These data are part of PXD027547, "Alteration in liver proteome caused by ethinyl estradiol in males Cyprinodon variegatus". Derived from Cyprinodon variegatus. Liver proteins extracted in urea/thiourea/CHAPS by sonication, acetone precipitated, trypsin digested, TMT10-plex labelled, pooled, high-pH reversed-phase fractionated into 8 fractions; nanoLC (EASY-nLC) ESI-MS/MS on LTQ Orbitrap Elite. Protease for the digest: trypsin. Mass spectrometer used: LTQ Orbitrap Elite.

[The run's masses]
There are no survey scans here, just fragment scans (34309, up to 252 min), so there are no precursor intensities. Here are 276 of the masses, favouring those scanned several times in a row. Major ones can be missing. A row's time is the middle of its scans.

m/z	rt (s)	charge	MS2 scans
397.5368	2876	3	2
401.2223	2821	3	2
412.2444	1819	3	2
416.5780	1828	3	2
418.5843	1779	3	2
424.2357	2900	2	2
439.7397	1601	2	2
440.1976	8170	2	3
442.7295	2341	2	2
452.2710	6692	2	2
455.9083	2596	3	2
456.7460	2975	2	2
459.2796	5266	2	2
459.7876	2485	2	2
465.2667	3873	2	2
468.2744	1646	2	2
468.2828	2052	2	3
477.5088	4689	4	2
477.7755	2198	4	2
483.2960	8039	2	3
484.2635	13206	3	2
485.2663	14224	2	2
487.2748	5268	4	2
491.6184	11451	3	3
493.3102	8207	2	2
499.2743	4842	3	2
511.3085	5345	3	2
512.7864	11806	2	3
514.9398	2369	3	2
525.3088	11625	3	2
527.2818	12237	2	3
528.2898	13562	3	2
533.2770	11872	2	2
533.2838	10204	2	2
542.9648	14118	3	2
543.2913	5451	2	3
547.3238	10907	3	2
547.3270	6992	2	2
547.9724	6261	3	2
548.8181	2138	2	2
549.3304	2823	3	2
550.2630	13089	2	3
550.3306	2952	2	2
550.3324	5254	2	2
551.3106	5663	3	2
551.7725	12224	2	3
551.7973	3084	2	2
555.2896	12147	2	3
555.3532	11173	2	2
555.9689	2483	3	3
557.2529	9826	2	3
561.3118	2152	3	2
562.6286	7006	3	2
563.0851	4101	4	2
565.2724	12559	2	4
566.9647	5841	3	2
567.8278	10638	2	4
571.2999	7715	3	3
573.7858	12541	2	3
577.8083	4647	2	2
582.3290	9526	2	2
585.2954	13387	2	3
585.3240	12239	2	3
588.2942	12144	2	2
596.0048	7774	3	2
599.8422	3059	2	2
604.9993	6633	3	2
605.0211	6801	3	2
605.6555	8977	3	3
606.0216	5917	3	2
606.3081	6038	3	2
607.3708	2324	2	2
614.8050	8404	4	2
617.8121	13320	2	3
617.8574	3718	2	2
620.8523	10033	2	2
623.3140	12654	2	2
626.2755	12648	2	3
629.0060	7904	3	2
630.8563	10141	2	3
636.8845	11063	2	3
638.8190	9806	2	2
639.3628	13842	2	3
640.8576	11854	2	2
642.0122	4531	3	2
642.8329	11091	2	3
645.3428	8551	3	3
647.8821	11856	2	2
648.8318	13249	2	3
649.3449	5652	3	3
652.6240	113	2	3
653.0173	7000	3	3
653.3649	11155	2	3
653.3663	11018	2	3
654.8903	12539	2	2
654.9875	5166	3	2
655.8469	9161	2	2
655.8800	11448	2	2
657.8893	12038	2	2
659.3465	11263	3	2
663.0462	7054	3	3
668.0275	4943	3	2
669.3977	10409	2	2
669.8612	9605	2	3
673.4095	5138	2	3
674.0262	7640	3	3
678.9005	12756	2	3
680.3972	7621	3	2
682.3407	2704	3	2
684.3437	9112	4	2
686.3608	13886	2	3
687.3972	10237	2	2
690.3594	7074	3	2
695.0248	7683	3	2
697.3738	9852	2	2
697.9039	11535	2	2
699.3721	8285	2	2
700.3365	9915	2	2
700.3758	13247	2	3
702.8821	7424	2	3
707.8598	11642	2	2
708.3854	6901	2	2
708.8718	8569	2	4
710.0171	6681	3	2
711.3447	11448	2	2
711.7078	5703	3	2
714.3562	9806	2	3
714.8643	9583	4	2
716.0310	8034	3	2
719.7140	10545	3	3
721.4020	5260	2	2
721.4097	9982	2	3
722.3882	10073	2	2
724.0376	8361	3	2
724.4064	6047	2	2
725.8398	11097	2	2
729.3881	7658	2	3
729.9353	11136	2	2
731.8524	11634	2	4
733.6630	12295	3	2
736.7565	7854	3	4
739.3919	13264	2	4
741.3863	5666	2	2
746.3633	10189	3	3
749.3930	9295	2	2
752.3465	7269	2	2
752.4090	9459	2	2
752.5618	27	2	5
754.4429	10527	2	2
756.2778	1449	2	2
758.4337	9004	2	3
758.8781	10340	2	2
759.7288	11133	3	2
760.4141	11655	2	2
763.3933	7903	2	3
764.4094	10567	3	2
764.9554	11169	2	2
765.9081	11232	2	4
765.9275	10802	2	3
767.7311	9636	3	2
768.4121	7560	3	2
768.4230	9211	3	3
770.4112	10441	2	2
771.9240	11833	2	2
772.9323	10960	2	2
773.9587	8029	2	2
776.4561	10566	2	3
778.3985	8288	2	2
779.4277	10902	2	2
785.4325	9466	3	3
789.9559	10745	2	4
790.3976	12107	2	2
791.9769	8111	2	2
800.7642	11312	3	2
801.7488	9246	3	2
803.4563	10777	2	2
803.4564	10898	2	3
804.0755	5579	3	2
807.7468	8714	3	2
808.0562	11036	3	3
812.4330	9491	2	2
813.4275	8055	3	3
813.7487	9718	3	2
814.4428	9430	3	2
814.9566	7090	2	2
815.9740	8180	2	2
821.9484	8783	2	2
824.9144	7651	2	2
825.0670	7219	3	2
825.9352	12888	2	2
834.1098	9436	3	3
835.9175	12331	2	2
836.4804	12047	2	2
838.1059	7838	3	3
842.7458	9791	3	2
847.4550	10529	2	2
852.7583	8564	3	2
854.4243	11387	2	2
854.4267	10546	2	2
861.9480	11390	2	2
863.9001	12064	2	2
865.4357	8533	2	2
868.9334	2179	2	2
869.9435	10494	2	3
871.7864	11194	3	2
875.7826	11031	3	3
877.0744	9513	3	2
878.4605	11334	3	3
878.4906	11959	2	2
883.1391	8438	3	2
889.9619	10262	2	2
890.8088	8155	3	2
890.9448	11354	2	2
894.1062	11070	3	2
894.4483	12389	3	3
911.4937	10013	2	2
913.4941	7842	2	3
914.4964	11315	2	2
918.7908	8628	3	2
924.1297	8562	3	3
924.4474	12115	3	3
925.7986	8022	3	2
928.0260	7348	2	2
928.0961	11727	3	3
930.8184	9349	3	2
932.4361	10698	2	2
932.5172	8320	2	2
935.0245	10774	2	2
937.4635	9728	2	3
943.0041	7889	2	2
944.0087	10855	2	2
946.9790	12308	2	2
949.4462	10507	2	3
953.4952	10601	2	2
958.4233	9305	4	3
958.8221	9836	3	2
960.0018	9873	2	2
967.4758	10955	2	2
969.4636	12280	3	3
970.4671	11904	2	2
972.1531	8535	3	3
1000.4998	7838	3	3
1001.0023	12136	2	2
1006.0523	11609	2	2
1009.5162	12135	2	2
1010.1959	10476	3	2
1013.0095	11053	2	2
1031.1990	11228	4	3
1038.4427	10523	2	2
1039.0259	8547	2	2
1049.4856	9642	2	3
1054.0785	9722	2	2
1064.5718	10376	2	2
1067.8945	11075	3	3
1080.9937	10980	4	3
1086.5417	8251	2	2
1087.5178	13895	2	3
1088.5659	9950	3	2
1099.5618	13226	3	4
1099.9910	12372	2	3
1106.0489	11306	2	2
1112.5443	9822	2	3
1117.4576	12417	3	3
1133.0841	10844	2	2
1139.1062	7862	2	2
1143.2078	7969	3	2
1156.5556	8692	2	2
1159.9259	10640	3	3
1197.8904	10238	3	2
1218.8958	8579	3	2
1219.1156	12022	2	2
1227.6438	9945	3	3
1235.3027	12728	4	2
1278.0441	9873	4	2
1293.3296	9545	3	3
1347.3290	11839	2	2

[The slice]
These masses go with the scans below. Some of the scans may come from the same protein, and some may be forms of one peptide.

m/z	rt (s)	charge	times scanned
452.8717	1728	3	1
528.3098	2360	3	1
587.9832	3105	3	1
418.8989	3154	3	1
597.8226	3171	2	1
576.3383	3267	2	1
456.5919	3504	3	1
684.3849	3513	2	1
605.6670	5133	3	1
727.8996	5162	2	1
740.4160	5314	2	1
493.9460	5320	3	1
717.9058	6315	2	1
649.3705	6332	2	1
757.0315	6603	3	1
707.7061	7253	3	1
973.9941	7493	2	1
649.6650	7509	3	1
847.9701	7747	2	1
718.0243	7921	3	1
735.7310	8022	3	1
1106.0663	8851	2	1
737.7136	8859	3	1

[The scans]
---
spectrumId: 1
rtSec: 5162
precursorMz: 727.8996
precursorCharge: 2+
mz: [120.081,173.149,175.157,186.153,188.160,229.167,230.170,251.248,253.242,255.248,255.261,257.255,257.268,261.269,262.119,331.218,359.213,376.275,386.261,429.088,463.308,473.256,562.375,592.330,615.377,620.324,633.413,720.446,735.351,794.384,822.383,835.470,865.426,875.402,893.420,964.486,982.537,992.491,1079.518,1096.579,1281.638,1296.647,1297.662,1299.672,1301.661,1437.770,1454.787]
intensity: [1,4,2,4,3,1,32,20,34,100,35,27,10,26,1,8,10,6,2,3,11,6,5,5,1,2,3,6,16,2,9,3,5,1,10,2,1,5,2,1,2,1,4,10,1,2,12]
Assignments: 376.275 y1 +K(tmt), 463.308 y2 +S, 562.375 y3 +V, 633.413 y4 +A, 720.446 y5 +S, 835.470 y6 +D, 982.537 y7 +F, 1096.579 y8 +N, 359.213 b1 +(tmt)-E, 473.256 b2 +N, 620.324 b3 +F, 735.351 b4 +D, 822.383 b5 +S, 893.420 b6 +A, 992.491 b7 +V, 1079.518 b8 +S, 875.402 b6-H2O, 331.218 a1, 592.330 a3, 794.384 a5, 865.426 a6, 1454.787 parent, 120.081 Imm-F, 230.170 intact tag
Possible identities:
  (tmt)-ENFDSAVSK(tmt) - very high, 99%

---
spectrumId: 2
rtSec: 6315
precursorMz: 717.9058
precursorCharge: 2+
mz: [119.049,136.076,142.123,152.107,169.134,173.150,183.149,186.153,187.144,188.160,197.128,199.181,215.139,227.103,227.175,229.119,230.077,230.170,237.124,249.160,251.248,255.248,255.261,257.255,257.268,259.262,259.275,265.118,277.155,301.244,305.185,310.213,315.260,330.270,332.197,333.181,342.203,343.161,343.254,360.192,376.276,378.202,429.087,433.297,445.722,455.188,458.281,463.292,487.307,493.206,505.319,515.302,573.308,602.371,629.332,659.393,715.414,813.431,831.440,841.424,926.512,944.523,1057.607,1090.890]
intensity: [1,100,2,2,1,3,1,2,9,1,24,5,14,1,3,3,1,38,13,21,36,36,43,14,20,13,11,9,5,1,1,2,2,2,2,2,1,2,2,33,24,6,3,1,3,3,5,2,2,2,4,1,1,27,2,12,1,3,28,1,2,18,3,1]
Assignments: 376.276 y1 +K(tmt), 505.319 y2 +E, 602.371 y3 +P, 659.393 y4 +G, 831.440 y6 +DG, 944.523 y7 +L, 1057.607 y8 +I, 215.139 b2 +LT, 378.202 b3 +Y, 487.307 y2-H2O, 813.431 y6-H2O, 926.512 y7-H2O, 197.128 b2-H2O, 360.192 b3-H2O, 187.144 a2, 199.181 IL-CO internal, 227.103 PE internal, 227.175 IL internal, 229.119 LD internal, 230.077 DGG internal, 237.124 TY-CO internal, 249.160 YI-CO internal, 265.118 TY internal, 277.155 YI internal, 342.203 ILD internal, 343.161 LDGG internal, 136.076 Imm-Y, 230.170 intact tag
Possible identities:
  LTYILDGGPEK(tmt) - very high, 99%

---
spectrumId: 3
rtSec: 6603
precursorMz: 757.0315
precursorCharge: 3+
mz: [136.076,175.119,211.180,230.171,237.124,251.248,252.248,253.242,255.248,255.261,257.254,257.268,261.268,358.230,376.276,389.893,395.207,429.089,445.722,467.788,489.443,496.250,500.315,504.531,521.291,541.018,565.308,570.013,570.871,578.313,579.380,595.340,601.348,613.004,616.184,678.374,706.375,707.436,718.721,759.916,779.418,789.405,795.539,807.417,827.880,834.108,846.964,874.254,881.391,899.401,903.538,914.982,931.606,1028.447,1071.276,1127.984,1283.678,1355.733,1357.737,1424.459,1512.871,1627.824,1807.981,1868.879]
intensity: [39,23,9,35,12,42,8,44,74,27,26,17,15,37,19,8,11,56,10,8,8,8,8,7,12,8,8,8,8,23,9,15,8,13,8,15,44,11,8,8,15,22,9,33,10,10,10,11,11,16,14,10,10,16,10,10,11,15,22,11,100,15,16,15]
Assignments: 175.119 y1 +R, 565.308 y5, 899.401 y8 +SC(cam)S, 1028.447 y9 +E, 358.230 b1 +(tmt)-Q, 521.291 b2 +Y, 578.313 b3 +G, 706.375 b4 +Q, 807.417 b5 +T, 881.391 y8-H2O, 789.405 b5-H2O, 678.374 a4, 779.418 a5, 136.076 Imm-Y, 230.171 intact tag
Possible identities:
  (tmt)-QYGQTVATYESC(cam)STAAFR - very high, 99%

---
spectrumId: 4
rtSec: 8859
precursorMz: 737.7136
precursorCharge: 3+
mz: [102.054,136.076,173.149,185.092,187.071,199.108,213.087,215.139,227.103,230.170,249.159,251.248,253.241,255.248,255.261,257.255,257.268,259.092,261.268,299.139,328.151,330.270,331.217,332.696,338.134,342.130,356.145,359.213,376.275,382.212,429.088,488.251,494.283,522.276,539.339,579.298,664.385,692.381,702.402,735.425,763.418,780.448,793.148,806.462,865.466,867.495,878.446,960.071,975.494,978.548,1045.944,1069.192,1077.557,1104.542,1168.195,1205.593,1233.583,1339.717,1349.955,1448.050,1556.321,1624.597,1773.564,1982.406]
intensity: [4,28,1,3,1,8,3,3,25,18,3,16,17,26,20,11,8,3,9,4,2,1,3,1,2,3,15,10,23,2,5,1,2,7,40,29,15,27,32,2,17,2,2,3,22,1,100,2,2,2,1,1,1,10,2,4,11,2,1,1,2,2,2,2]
Assignments: 376.275 y1 +K(tmt), 539.339 y2 +Y, 702.402 y3 +Y, 865.466 y4 +Y, 978.548 y5 +I, 359.213 b1 +(tmt)-E, 522.276 b2 +Y, 579.298 b3 +G, 692.381 b4 +I, 763.418 b5 +A, 878.446 b6 +D, 975.494 b7 +P, 1104.542 b8 +E, 1233.583 b9 +E, 331.217 a1, 494.283 a2, 664.385 a4, 735.425 a5, 1205.593 a9, 185.092 DP-CO internal, 187.071 AD internal, 199.108 PE-CO internal, 213.087 DP internal, 227.103 PE internal, 259.092 EE internal, 338.134 PEE-H2O internal, 342.130 DPE internal, 356.145 PEE internal, 102.054 Imm-E, 136.076 Imm-Y, 230.170 intact tag
Possible identities:
  (tmt)-EYGIADPEEIYYYK(tmt) - very high, 99%

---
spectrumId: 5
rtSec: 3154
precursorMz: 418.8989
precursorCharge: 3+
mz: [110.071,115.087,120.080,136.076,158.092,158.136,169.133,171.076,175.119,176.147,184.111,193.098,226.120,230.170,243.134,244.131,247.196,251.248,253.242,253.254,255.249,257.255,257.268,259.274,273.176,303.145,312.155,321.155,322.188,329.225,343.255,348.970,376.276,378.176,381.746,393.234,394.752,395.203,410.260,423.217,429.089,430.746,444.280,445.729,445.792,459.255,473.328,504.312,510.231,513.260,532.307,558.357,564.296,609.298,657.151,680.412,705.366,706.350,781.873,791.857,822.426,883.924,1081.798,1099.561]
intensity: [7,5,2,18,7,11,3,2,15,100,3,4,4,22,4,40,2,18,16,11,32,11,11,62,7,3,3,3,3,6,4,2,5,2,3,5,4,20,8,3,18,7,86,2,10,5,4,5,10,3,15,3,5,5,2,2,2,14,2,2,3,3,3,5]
Assignments: 175.119 y1 +R, 395.203 y3 +GY, 510.231 y4 +D, 609.298 y5 +V, 706.350 y6 +P, 393.234 b1 +(tmt)-Y, 430.746 b5^2+, 459.255 b6^2+ +G, 158.092 y1-NH3, 321.155 y2-NH3, 378.176 y3-NH3, 423.217 y7-NH3^2+, 532.307 b2-NH3, 136.076 Imm-Y, 230.170 intact tag
Possible identities:
  (tmt)-YRPVDGYR - very high, 99%

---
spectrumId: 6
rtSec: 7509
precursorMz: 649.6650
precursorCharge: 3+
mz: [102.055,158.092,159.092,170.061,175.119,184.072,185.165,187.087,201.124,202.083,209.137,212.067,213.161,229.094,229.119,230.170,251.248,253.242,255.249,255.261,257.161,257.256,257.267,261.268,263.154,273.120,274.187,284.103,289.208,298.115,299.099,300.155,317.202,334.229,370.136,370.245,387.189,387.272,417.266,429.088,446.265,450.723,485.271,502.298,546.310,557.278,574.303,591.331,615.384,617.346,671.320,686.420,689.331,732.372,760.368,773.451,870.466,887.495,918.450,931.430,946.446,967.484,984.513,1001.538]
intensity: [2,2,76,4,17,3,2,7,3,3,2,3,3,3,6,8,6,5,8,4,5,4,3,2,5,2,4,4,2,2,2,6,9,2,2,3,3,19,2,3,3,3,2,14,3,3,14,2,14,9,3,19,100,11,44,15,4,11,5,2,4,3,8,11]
Assignments: 175.119 y1 +R, 274.187 y2 +V, 387.272 y3 +L, 502.298 y4 +D, 615.384 y5 +I, 686.420 y6 +A, 773.451 y7 +S, 887.495 y8 +N, 1001.538 y9 +N, 317.202 b1 +(tmt)-S, 574.303 b3 +QE, 689.331 b4 +D, 760.368 b5 +A, 946.446 b6 +W, 158.092 y1-NH3, 257.161 y2-NH3, 370.245 y3-NH3, 485.271 y4-NH3, 870.466 y8-NH3, 984.513 y9-NH3, 557.278 b3-NH3, 671.320 b4-H2O, 289.208 a1, 417.266 a2, 546.310 a3, 732.372 a5, 918.450 a6, 184.072 NS-H2O internal, 185.165 LV-CO internal, 201.124 ID-CO internal, 202.083 NS internal, 213.161 LV internal, 229.094 NN internal, 229.119 ID internal, 273.120 NSA internal, 300.155 AID internal, 387.189 SAID internal, 102.055 Imm-E, 159.092 Imm-W, 230.170 intact tag
Possible identities:
  (tmt)-SQEDAWNNSAIDLVR - very high, 99%

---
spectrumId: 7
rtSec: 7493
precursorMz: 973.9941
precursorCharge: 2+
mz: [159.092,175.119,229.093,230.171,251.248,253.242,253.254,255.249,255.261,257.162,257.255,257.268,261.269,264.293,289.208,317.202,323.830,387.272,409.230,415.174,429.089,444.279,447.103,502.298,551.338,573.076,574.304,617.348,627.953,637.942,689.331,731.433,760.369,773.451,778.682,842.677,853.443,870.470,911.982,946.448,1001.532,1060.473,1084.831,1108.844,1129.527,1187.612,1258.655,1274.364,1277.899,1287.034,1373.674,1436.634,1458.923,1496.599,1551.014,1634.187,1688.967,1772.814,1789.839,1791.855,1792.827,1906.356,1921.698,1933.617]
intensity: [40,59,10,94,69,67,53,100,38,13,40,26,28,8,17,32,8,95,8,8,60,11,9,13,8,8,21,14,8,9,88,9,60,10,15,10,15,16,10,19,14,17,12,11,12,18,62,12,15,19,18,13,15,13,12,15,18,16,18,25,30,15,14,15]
Same neutral mass as scan 6, in a different charge state and at about the same time. Shared peaks include scan 6's b4, b5, b6, y1, y3, y4, y7 and y9.
Assignments: 175.119 y1 +R, 387.272 y3 +LV, 502.298 y4 +D, 773.451 y7 +SAI, 1001.532 y9 +NN, 1187.612 y10 +W, 1258.655 y11 +A, 1373.674 y12 +D, 317.202 b1 +(tmt)-S, 574.304 b3 +QE, 689.331 b4 +D, 760.369 b5 +A, 946.448 b6 +W, 257.162 y2-NH3, 870.470 y8-NH3, 289.208 a1, 415.174 WNN internal, 159.092 Imm-W, 230.171 intact tag
Possible identities:
  (tmt)-SQEDAWNNSAIDLVR - very high, 99%

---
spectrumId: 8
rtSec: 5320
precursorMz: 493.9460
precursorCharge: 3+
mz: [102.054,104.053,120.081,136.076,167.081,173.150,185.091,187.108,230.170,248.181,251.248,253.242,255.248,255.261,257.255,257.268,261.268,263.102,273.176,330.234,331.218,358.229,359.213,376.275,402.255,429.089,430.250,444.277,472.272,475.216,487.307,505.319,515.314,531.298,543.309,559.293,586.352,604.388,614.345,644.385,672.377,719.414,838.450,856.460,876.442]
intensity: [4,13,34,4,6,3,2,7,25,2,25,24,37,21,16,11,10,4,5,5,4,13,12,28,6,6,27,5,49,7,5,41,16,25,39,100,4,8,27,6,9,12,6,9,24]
Assignments: 376.275 y1 +K(tmt), 505.319 y2 +E, 604.388 y3 +V, 719.414 y4 +D, 358.229 b1 +(tmt)-Q, 472.272 b2 +N, 543.309 b3 +A, 614.345 b4 +A, 876.442 b6 +FD, 487.307 y2-H2O, 330.234 a1, 444.277 a2, 515.314 a3, 586.352 a4, 263.102 FD internal, 102.054 Imm-E, 120.081 Imm-F, 230.170 intact tag
Possible identities:
  (tmt)-QNAAFDVEK(tmt) - very high, 99%

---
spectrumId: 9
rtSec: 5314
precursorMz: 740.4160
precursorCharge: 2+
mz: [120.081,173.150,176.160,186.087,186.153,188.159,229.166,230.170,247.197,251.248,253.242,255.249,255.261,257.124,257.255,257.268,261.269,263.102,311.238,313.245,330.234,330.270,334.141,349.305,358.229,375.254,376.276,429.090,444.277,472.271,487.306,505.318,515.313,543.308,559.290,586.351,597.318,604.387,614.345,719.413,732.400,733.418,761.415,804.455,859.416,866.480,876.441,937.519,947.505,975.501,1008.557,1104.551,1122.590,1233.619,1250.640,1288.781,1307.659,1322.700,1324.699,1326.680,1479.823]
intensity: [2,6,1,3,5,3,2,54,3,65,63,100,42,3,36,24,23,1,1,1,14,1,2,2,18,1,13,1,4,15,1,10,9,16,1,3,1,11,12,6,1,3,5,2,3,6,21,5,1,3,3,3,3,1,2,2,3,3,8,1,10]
Same neutral mass as scan 8, in a different charge state and at about the same time. Shared peaks include scan 8's b2, b3, b4, b6, y1, y2, y3 and y4.
Assignments: 376.276 y1 +K(tmt), 505.318 y2 +E, 604.387 y3 +V, 719.413 y4 +D, 866.480 y5 +F, 937.519 y6 +A, 1008.557 y7 +A, 1122.590 y8 +N, 358.229 b1 +(tmt)-Q, 472.271 b2 +N, 543.308 b3 +A, 614.345 b4 +A, 761.415 b5 +F, 876.441 b6 +D, 975.501 b7 +V, 1104.551 b8 +E, 487.306 y2-H2O, 597.318 b4-NH3, 859.416 b6-NH3, 330.234 a1, 444.277 a2, 515.313 a3, 586.351 a4, 733.418 a5, 1479.823 parent, 257.124 NAA internal, 334.141 AFD internal, 120.081 Imm-F, 230.170 intact tag
Possible identities:
  (tmt)-QNAAFDVEK(tmt) - very high, 99%

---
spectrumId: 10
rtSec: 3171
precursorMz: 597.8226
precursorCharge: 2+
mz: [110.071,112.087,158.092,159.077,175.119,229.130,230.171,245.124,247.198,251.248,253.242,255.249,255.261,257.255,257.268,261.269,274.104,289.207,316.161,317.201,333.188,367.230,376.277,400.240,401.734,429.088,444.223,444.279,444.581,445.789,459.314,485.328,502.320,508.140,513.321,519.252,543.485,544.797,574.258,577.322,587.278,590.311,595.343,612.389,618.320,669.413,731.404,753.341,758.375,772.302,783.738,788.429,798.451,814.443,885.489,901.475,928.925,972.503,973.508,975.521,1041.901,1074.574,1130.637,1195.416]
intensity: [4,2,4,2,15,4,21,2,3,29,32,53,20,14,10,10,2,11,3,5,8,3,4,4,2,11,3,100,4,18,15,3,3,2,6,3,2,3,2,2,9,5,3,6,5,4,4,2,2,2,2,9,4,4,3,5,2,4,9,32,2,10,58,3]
Assignments: 175.119 y1 +R, 333.188 y3 +SA, 519.252 y5 +GE, 618.320 y6 +V, 731.404 y7 +I, 317.201 b1 +(tmt)-S, 577.322 b3 +M(ox)I, 158.092 y1-NH3, 229.130 y2-NH3, 316.161 y3-NH3, 444.223 y4-H2O, 814.443 y8-CH4SO, 400.240 b2-CH4SO, 513.321 b3-CH4SO, 612.389 b4-CH4SO, 669.413 b5-CH4SO, 798.451 b6-CH4SO, 885.489 b7-CH4SO, 289.207 a1, 112.087 Imm-R-NH3, 230.171 intact tag
Possible identities:
  (tmt)-SM(ox)IVGESAR - high, 90%

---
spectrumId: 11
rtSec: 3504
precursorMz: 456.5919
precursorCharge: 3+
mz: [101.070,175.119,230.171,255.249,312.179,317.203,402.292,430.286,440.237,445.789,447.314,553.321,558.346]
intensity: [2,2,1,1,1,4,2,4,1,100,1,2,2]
Assignments: 175.119 y1 +R, 312.179 y2 +H, 440.237 y3 +Q, 553.321 y4 +L, 317.203 b1 +(tmt)-S, 430.286 b2 +I, 558.346 b3 +Q, 402.292 a2, 101.070 Imm-Q, 230.171 intact tag
Possible identities:
  (tmt)-SIQQELQHR - high, 90%

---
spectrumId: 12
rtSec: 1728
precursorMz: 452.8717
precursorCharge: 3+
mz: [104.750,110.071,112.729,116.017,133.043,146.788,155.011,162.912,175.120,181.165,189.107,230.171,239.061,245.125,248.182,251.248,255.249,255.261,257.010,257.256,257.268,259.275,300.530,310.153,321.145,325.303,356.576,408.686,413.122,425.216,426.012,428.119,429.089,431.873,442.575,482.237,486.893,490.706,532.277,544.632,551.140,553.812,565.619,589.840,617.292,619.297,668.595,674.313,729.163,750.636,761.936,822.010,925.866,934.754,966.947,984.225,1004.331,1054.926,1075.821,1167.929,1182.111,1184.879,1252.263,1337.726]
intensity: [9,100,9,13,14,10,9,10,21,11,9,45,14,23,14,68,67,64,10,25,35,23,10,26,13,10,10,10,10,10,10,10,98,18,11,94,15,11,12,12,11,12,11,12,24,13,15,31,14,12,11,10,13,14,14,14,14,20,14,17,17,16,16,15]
Assignments: 175.120 y1 +R, 425.216 y3 +YS, 482.237 y4 +G, 619.297 y5 +H, 310.153 y5^2+, 490.706 y9^2+, 245.125 y2-NH3, 617.292 b4-CH4SO, 674.313 b5-CH4SO, 110.071 Imm-H, 133.043 Imm-C(cam), 230.171 intact tag
Possible identities:
  (tmt)-M(ox)SC(cam)GGHGYSR - very high, 99%

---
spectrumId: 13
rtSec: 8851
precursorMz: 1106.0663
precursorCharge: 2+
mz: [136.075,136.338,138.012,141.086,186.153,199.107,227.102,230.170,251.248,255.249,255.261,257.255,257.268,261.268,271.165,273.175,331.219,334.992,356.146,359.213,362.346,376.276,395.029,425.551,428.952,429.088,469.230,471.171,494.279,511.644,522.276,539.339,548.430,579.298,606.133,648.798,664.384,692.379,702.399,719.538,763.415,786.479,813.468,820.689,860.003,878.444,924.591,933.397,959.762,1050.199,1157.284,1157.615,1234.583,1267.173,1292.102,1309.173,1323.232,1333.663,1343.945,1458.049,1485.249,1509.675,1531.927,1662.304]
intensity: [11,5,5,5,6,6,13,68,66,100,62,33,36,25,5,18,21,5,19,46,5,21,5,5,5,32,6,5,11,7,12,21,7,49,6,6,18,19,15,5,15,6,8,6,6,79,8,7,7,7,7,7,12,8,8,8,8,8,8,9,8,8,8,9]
Same neutral mass as scan 4, at another charge and at about the same time. Shared peaks include scan 4's b2, b3, b4, b5, b6, y1, y2 and y3.
Assignments: 376.276 y1 +K(tmt), 539.339 y2 +Y, 702.399 y3 +Y, 359.213 b1 +(tmt)-E, 522.276 b2 +Y, 579.298 b3 +G, 692.379 b4 +I, 763.415 b5 +A, 878.444 b6 +D, 331.219 a1, 494.279 a2, 664.384 a4, 356.146 PEE internal, 469.230 PEEI internal, 471.171 DPEE internal, 136.075 Imm-Y, 230.170 intact tag
Possible identities:
  (tmt)-EYGIADPEEIYYYK(tmt) - very high, 99%

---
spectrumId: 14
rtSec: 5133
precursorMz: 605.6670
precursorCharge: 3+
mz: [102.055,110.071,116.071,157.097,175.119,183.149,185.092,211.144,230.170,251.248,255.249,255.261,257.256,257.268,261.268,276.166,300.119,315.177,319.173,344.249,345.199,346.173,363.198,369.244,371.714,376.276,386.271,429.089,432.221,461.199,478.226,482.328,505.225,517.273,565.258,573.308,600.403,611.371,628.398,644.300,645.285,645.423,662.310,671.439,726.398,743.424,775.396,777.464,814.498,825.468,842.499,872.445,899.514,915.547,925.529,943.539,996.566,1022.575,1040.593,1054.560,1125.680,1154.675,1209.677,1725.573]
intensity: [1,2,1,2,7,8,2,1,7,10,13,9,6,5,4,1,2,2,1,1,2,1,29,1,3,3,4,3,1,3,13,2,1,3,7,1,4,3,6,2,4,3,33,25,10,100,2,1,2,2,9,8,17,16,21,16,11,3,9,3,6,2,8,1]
Assignments: 175.119 y1 +R, 276.166 y2 +T, 363.198 y3 +S, 478.226 y4 +D, 565.258 y5 +S, 662.310 y6 +P, 775.396 y7 +I, 872.445 y8 +P, 386.271 b1 +(tmt)-R, 628.398 b3 +IE, 743.424 b4 +D, 842.499 b5 +V, 943.539 b6 +T, 1040.593 b7 +P, 346.173 y3-NH3, 461.199 y4-NH3, 644.300 y6-H2O, 645.285 y6-NH3, 1054.560 y10-H2O, 482.328 b2-NH3, 611.371 b3-NH3, 726.398 b4-NH3, 825.468 b5-NH3, 925.529 b6-H2O, 1022.575 b7-H2O, 600.403 a3, 814.498 a5, 915.547 a6, 157.097 PS-CO internal, 183.149 PI-CO internal, 185.092 PS internal, 211.144 PI internal, 300.119 PSD internal, 102.055 Imm-E, 230.170 intact tag
Possible identities:
  (tmt)-RIEDVTPIPSDSTR - very high, 99%

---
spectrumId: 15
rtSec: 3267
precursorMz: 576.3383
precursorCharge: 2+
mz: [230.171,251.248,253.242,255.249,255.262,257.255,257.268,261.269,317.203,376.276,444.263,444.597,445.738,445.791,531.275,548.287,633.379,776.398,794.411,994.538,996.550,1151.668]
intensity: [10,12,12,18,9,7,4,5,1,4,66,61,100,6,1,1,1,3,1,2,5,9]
Assignments: 376.276 y1 +K(tmt), 317.203 b1 +(tmt)-S, 548.287 b4 +SSG, 776.398 b6 +ID, 1151.668 parent, 230.171 intact tag
Possible identities:
  (tmt)-SSSGIDK(tmt) - high, 90%

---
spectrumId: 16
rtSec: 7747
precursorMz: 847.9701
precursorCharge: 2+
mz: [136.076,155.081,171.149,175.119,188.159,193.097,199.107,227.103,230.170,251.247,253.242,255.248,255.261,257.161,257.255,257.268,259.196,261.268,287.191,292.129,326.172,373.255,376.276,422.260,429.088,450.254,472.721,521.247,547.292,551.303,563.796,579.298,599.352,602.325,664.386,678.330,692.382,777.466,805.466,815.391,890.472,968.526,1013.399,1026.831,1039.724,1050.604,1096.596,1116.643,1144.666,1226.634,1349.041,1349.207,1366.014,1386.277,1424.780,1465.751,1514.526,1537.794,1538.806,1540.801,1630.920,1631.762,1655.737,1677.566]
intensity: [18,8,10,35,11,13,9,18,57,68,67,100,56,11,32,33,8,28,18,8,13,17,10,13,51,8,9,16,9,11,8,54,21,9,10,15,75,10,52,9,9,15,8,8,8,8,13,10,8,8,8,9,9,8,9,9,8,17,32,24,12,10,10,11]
Assignments: 175.119 y1 +R, 373.255 y3 +VV, 599.352 y5 +PE, 890.472 y7 +YQ, 1116.643 y9 +LL, 287.191 b1 +(tmt)-G, 450.254 b2 +Y, 579.298 b3 +E, 692.382 b4 +L, 805.466 b5 +L, 968.526 b6 +Y, 1096.596 b7 +Q, 257.161 y2-NH3, 259.196 a1, 422.260 a2, 551.303 a3, 664.386 a4, 777.466 a5, 326.172 PEV internal, 136.076 Imm-Y, 230.170 intact tag
Possible identities:
  (tmt)-GYELLYQPEVVR - very high, 99%

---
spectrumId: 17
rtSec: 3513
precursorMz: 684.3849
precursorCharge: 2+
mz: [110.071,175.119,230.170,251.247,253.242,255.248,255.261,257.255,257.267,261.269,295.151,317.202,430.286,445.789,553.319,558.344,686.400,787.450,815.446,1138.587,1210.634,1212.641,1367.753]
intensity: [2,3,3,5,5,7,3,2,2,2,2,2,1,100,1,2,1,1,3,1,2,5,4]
The same neutral mass as scan 11, at another charge and at about the same time. Shared peaks include scan 11's b1, b2, b3, y1 and y4.
Assignments: 175.119 y1 +R, 553.319 y4 +LQH, 317.202 b1 +(tmt)-S, 430.286 b2 +I, 558.344 b3 +Q, 686.400 b4 +Q, 815.446 b5 +E, 295.151 y2-NH3, 787.450 a5, 1367.753 parent, 110.071 Imm-H, 230.170 intact tag
Possible identities:
  (tmt)-SIQQELQHR - high, 90%

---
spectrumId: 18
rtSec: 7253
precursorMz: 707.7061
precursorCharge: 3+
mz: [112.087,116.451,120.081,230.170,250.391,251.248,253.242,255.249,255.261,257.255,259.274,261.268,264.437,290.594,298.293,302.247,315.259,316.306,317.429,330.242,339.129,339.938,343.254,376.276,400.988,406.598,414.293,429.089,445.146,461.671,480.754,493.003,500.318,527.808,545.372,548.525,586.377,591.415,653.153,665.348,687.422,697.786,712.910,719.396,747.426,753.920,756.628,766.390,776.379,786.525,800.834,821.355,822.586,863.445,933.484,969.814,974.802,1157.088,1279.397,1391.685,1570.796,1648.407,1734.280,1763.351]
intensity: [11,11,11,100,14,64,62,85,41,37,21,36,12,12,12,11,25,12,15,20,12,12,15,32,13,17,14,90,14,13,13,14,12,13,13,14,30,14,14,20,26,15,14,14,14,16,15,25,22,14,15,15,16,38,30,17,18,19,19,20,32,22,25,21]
Assignments: 376.276 y1 +K(tmt), 665.348 y3 +EC(cam), 766.390 y4 +T, 863.445 y5 +P, 480.754 y6^2+ +P, 343.254 b1 +(tmt)-I, 414.293 b2 +A, 586.377 b4 +TA, 687.422 b5 +T, 933.484 b7 +MD, 315.259 a1, 230.170 intact tag
Possible identities:
  (tmt)-IATATMDIDPPTEC(cam)K(tmt) - very high, 99%

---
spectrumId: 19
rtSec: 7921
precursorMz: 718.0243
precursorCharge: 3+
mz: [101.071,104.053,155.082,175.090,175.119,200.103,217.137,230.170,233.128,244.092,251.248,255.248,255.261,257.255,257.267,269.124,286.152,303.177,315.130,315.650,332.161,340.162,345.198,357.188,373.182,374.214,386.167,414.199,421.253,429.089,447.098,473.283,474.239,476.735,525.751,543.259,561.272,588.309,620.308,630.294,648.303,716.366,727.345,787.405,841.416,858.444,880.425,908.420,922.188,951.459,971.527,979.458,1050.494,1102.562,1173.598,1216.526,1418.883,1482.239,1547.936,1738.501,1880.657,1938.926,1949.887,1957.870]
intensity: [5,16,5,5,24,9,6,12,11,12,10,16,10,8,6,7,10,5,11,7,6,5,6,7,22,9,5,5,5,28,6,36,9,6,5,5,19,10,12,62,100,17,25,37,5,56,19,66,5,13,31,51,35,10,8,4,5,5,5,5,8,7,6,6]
Assignments: 175.119 y1 +R, 303.177 y2 +Q, 374.214 y3 +A, 473.283 y4 +V, 588.309 y5 +D, 716.366 y6 +Q, 787.405 y7 +A, 858.444 y8 +A, 971.527 y9 +L, 1102.562 y10 +M, 1173.598 y11 +A, 345.198 b1 +(tmt)-D, 474.239 b2 +E, 561.272 b3 +S, 648.303 b4 +S, 908.420 b6 +PY, 979.458 b7 +A, 1050.494 b8 +A, 286.152 y2-NH3, 357.188 y3-NH3, 841.416 y8-NH3, 543.259 b3-H2O, 630.294 b4-H2O, 727.345 b5-H2O, 620.308 a4, 880.425 a6, 951.459 a7, 200.103 AQ internal, 244.092 QD internal, 315.130 AQD internal, 332.161 PYA internal, 386.167 AAQD internal, 414.199 AQDV internal, 101.071 Imm-Q, 104.053 Imm-M, 230.170 intact tag
Possible identities:
  (tmt)-DESSPYAAMLAAQDVAQR - very high, 99%

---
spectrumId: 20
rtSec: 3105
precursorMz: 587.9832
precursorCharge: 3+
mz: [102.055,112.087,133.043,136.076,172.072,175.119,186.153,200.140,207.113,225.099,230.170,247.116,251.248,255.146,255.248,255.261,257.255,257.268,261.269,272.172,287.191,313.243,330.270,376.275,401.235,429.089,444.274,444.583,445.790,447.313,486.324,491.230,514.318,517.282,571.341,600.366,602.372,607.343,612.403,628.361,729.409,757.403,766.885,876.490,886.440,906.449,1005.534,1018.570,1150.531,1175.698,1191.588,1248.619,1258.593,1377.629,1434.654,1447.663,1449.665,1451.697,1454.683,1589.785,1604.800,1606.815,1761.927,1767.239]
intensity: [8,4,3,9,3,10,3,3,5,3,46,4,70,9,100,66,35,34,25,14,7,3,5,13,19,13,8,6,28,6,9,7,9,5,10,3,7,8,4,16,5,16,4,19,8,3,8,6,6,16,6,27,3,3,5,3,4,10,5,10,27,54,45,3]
Assignments: 175.119 y1 +R, 272.172 y2 +P, 876.490 y5 +SC(cam)K(tmt), 1005.534 y6 +E, 1191.588 y8 +GE, 1248.619 y9 +G, 287.191 b1 +(tmt)-G, 401.235 b2 +N, 514.318 b3 +I, 571.341 b4 +G, 628.361 b5 +G, 757.403 b6 +E, 886.440 b7 +E, 255.146 y2-NH3, 612.403 y3-NH3, 486.324 a3, 600.366 a5, 729.409 a6, 1761.927 parent, 102.055 Imm-E, 112.087 Imm-R-NH3, 133.043 Imm-C(cam), 230.170 intact tag
Possible identities:
  (tmt)-GNIGGEESC(cam)K(tmt)PR - very high, 99%

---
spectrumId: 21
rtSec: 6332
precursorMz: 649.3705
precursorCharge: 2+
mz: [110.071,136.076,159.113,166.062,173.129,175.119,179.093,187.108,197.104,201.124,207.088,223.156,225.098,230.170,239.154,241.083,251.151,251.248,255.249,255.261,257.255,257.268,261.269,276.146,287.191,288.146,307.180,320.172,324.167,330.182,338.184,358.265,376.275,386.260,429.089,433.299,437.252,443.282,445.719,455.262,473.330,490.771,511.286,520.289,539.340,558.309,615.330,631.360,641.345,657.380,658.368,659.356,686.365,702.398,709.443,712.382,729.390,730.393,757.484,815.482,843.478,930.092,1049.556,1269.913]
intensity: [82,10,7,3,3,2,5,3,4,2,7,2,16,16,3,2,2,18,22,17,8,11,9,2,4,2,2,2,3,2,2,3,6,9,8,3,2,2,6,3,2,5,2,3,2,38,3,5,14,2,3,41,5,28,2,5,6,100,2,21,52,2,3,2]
Assignments: 455.262 y4, 287.191 b1 +(tmt)-G, 386.260 b2 +V, 443.282 b3 +G, 558.309 b4 +D, 659.356 b5 +T, 730.393 b6 +A, 843.478 b7 +I, 490.771 b8^2+ +H, 437.252 y4-H2O, 641.345 b5-H2O, 712.382 b6-H2O, 1049.556 b9-H2O, 358.265 a2, 631.360 a5, 702.398 a6, 815.482 a7, 159.113 SV-CO internal, 187.108 SV internal, 197.104 HS-CO internal, 207.088 HS-H2O internal, 223.156 IH-CO internal, 225.098 HS internal, 251.151 IH internal, 320.172 IHS-H2O internal, 324.167 HSV internal, 338.184 IHS internal, 110.071 Imm-H, 230.170 intact tag
Possible identities:
  (tmt)-GVGDTAIHSVL - very high, 99%

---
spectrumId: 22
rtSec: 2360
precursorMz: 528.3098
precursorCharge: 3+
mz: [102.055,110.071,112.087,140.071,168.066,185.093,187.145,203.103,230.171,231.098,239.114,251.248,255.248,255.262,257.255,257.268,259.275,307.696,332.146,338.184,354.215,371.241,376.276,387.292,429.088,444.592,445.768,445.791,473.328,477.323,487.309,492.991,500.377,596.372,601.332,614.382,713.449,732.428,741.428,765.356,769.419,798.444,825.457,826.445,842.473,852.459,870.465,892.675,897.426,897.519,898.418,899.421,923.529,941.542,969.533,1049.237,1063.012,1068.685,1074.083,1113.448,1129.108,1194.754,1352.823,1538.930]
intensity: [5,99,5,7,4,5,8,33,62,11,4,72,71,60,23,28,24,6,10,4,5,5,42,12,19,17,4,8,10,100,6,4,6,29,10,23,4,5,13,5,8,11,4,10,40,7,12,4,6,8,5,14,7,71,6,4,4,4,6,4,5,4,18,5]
Assignments: 376.276 y1 +K(tmt), 477.323 y2 +T, 614.382 y3 +H, 307.696 y3^2+, 713.449 y4 +V, 1352.823 y10, 741.428 y11^2+ +E, 231.098 b2 +TE, 332.146 b3 +T, 601.332 b5 +IR, 769.419 b7 +PA, 870.465 b8 +T, 969.533 b9 +V, 596.372 y3-H2O, 732.428 y11-H2O^2+, 852.459 b8-H2O, 203.103 a2, 842.473 a8, 941.542 a9, 338.184 TVH internal, 371.241 TIR internal, 102.055 Imm-E, 110.071 Imm-H, 112.087 Imm-R-NH3, 230.171 intact tag
Possible identities:
  TETIRPATVHTK(tmt) - very high, 99%

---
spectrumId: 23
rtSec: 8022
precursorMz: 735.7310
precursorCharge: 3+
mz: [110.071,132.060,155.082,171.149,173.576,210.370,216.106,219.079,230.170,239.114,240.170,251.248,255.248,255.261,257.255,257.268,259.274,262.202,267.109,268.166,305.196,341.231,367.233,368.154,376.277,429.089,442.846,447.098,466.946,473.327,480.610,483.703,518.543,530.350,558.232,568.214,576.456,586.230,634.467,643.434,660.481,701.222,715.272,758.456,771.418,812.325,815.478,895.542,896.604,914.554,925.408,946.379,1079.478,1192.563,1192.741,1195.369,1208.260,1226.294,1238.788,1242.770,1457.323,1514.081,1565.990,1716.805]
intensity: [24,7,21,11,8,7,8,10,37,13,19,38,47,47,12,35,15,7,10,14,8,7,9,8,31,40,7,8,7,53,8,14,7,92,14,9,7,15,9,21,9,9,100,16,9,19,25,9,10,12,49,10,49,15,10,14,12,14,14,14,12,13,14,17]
Assignments: 376.277 y1 +K(tmt), 473.327 y2 +P, 530.350 y3 +G, 643.434 y4 +I, 758.456 y5 +D, 815.478 y6 +G, 914.554 y7 +V, 586.230 b5, 715.272 b6 +E, 812.325 b7 +P, 925.408 b8 +L, 1079.478 b10 +PG, 1192.563 b11 +I, 568.214 b5-H2O, 219.079 a2, 558.232 a5, 155.082 PG internal, 239.114 TH internal, 267.109 HE internal, 268.166 LPG internal, 367.233 PGIV internal, 368.154 THE internal, 110.071 Imm-H, 230.170 intact tag
Possible identities:
  DMTTHEPLPGIVVGDIGPK(tmt) - very high, 99%

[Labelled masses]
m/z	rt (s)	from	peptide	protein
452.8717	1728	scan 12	(tmt)-M(ox)SC(cam)GGHGYSR	Acyl-coenzyme A oxidase (A0A3Q2D1G6)
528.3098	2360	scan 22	TETIRPATVHTK(tmt)	Carnitine O-palmitoyltransferase 2, mitochondrial (A0A3Q2CFS4)
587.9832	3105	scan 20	(tmt)-GNIGGEESC(cam)K(tmt)PR	Catenin delta 1 (A0A3Q2DH49)
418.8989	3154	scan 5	(tmt)-YRPVDGYR	Catenin delta 1 (A0A3Q2DH49)
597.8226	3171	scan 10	(tmt)-SM(ox)IVGESAR	Acyl-coenzyme A oxidase (A0A3Q2D1G6)
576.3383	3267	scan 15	(tmt)-SSSGIDK(tmt)	Catenin delta 1 (A0A3Q2DH49)
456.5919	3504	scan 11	(tmt)-SIQQELQHR	Acyl-coenzyme A oxidase (A0A3Q2D1G6)
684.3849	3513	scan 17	(tmt)-SIQQELQHR	Acyl-coenzyme A oxidase (A0A3Q2D1G6)
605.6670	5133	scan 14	(tmt)-RIEDVTPIPSDSTR	Small ribosomal subunit protein uS11 (A0A3Q2DBU5)
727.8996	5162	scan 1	(tmt)-ENFDSAVSK(tmt)	Carnitine O-palmitoyltransferase 2, mitochondrial (A0A3Q2CFS4)
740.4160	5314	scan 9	(tmt)-QNAAFDVEK(tmt)	Acyl-coenzyme A oxidase (A0A3Q2D1G6)
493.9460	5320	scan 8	(tmt)-QNAAFDVEK(tmt)	Acyl-coenzyme A oxidase (A0A3Q2D1G6)
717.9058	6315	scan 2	LTYILDGGPEK(tmt)	Acyl-coenzyme A oxidase (A0A3Q2D1G6)
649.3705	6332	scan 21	(tmt)-GVGDTAIHSVL	Acyl-coenzyme A oxidase (A0A3Q2D1G6)
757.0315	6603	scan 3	(tmt)-QYGQTVATYESC(cam)STAAFR	Carnitine O-palmitoyltransferase 2, mitochondrial (A0A3Q2CFS4)
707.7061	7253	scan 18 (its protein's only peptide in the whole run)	(tmt)-IATATMDIDPPTEC(cam)K(tmt)	Guanidinoacetate N-methyltransferase (A0A3Q2ECD4) (rests on one peptide)
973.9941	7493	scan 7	(tmt)-SQEDAWNNSAIDLVR	Acyl-coenzyme A oxidase (A0A3Q2D1G6)
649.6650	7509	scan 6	(tmt)-SQEDAWNNSAIDLVR	Acyl-coenzyme A oxidase (A0A3Q2D1G6)
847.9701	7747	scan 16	(tmt)-GYELLYQPEVVR	Catenin delta 1 (A0A3Q2DH49)
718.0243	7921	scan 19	(tmt)-DESSPYAAMLAAQDVAQR	Small ribosomal subunit protein uS11 (A0A3Q2DBU5)
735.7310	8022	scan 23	DMTTHEPLPGIVVGDIGPK(tmt)	Acyl-coenzyme A oxidase (A0A3Q2D1G6)
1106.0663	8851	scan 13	(tmt)-EYGIADPEEIYYYK(tmt)	Acyl-coenzyme A oxidase (A0A3Q2D1G6)
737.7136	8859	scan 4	(tmt)-EYGIADPEEIYYYK(tmt)	Acyl-coenzyme A oxidase (A0A3Q2D1G6)

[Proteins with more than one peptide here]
- Scans 1, 3 and 22: 3 peptides of Carnitine O-palmitoyltransferase 2, mitochondrial (A0A3Q2CFS4). These scans cover residues 442-450, 488-505 and 509-520 of its 667 residues.
- Scans 2, 4, 6, 7, 8, 9, 10, 11, 12, 13, 17, 21 and 23: 9 peptides of Acyl-coenzyme A oxidase (A0A3Q2D1G6). These scans cover residues 10-29, 76-89, 211-229, 283-291, 394-403, 501-509, 511-525 and 545-555 of its 661 residues.
- Scans 5, 15, 16 and 20: 4 peptides of Catenin delta 1 (A0A3Q2DH49). These scans cover residues 201-208, 488-499, 635-646 and 778-784 of its 917 residues.
- Scans 14 and 19: 2 peptides of Small ribosomal subunit protein uS11 (A0A3Q2DBU5). These scans cover residues 67-84 and 128-141 of its 151 residues.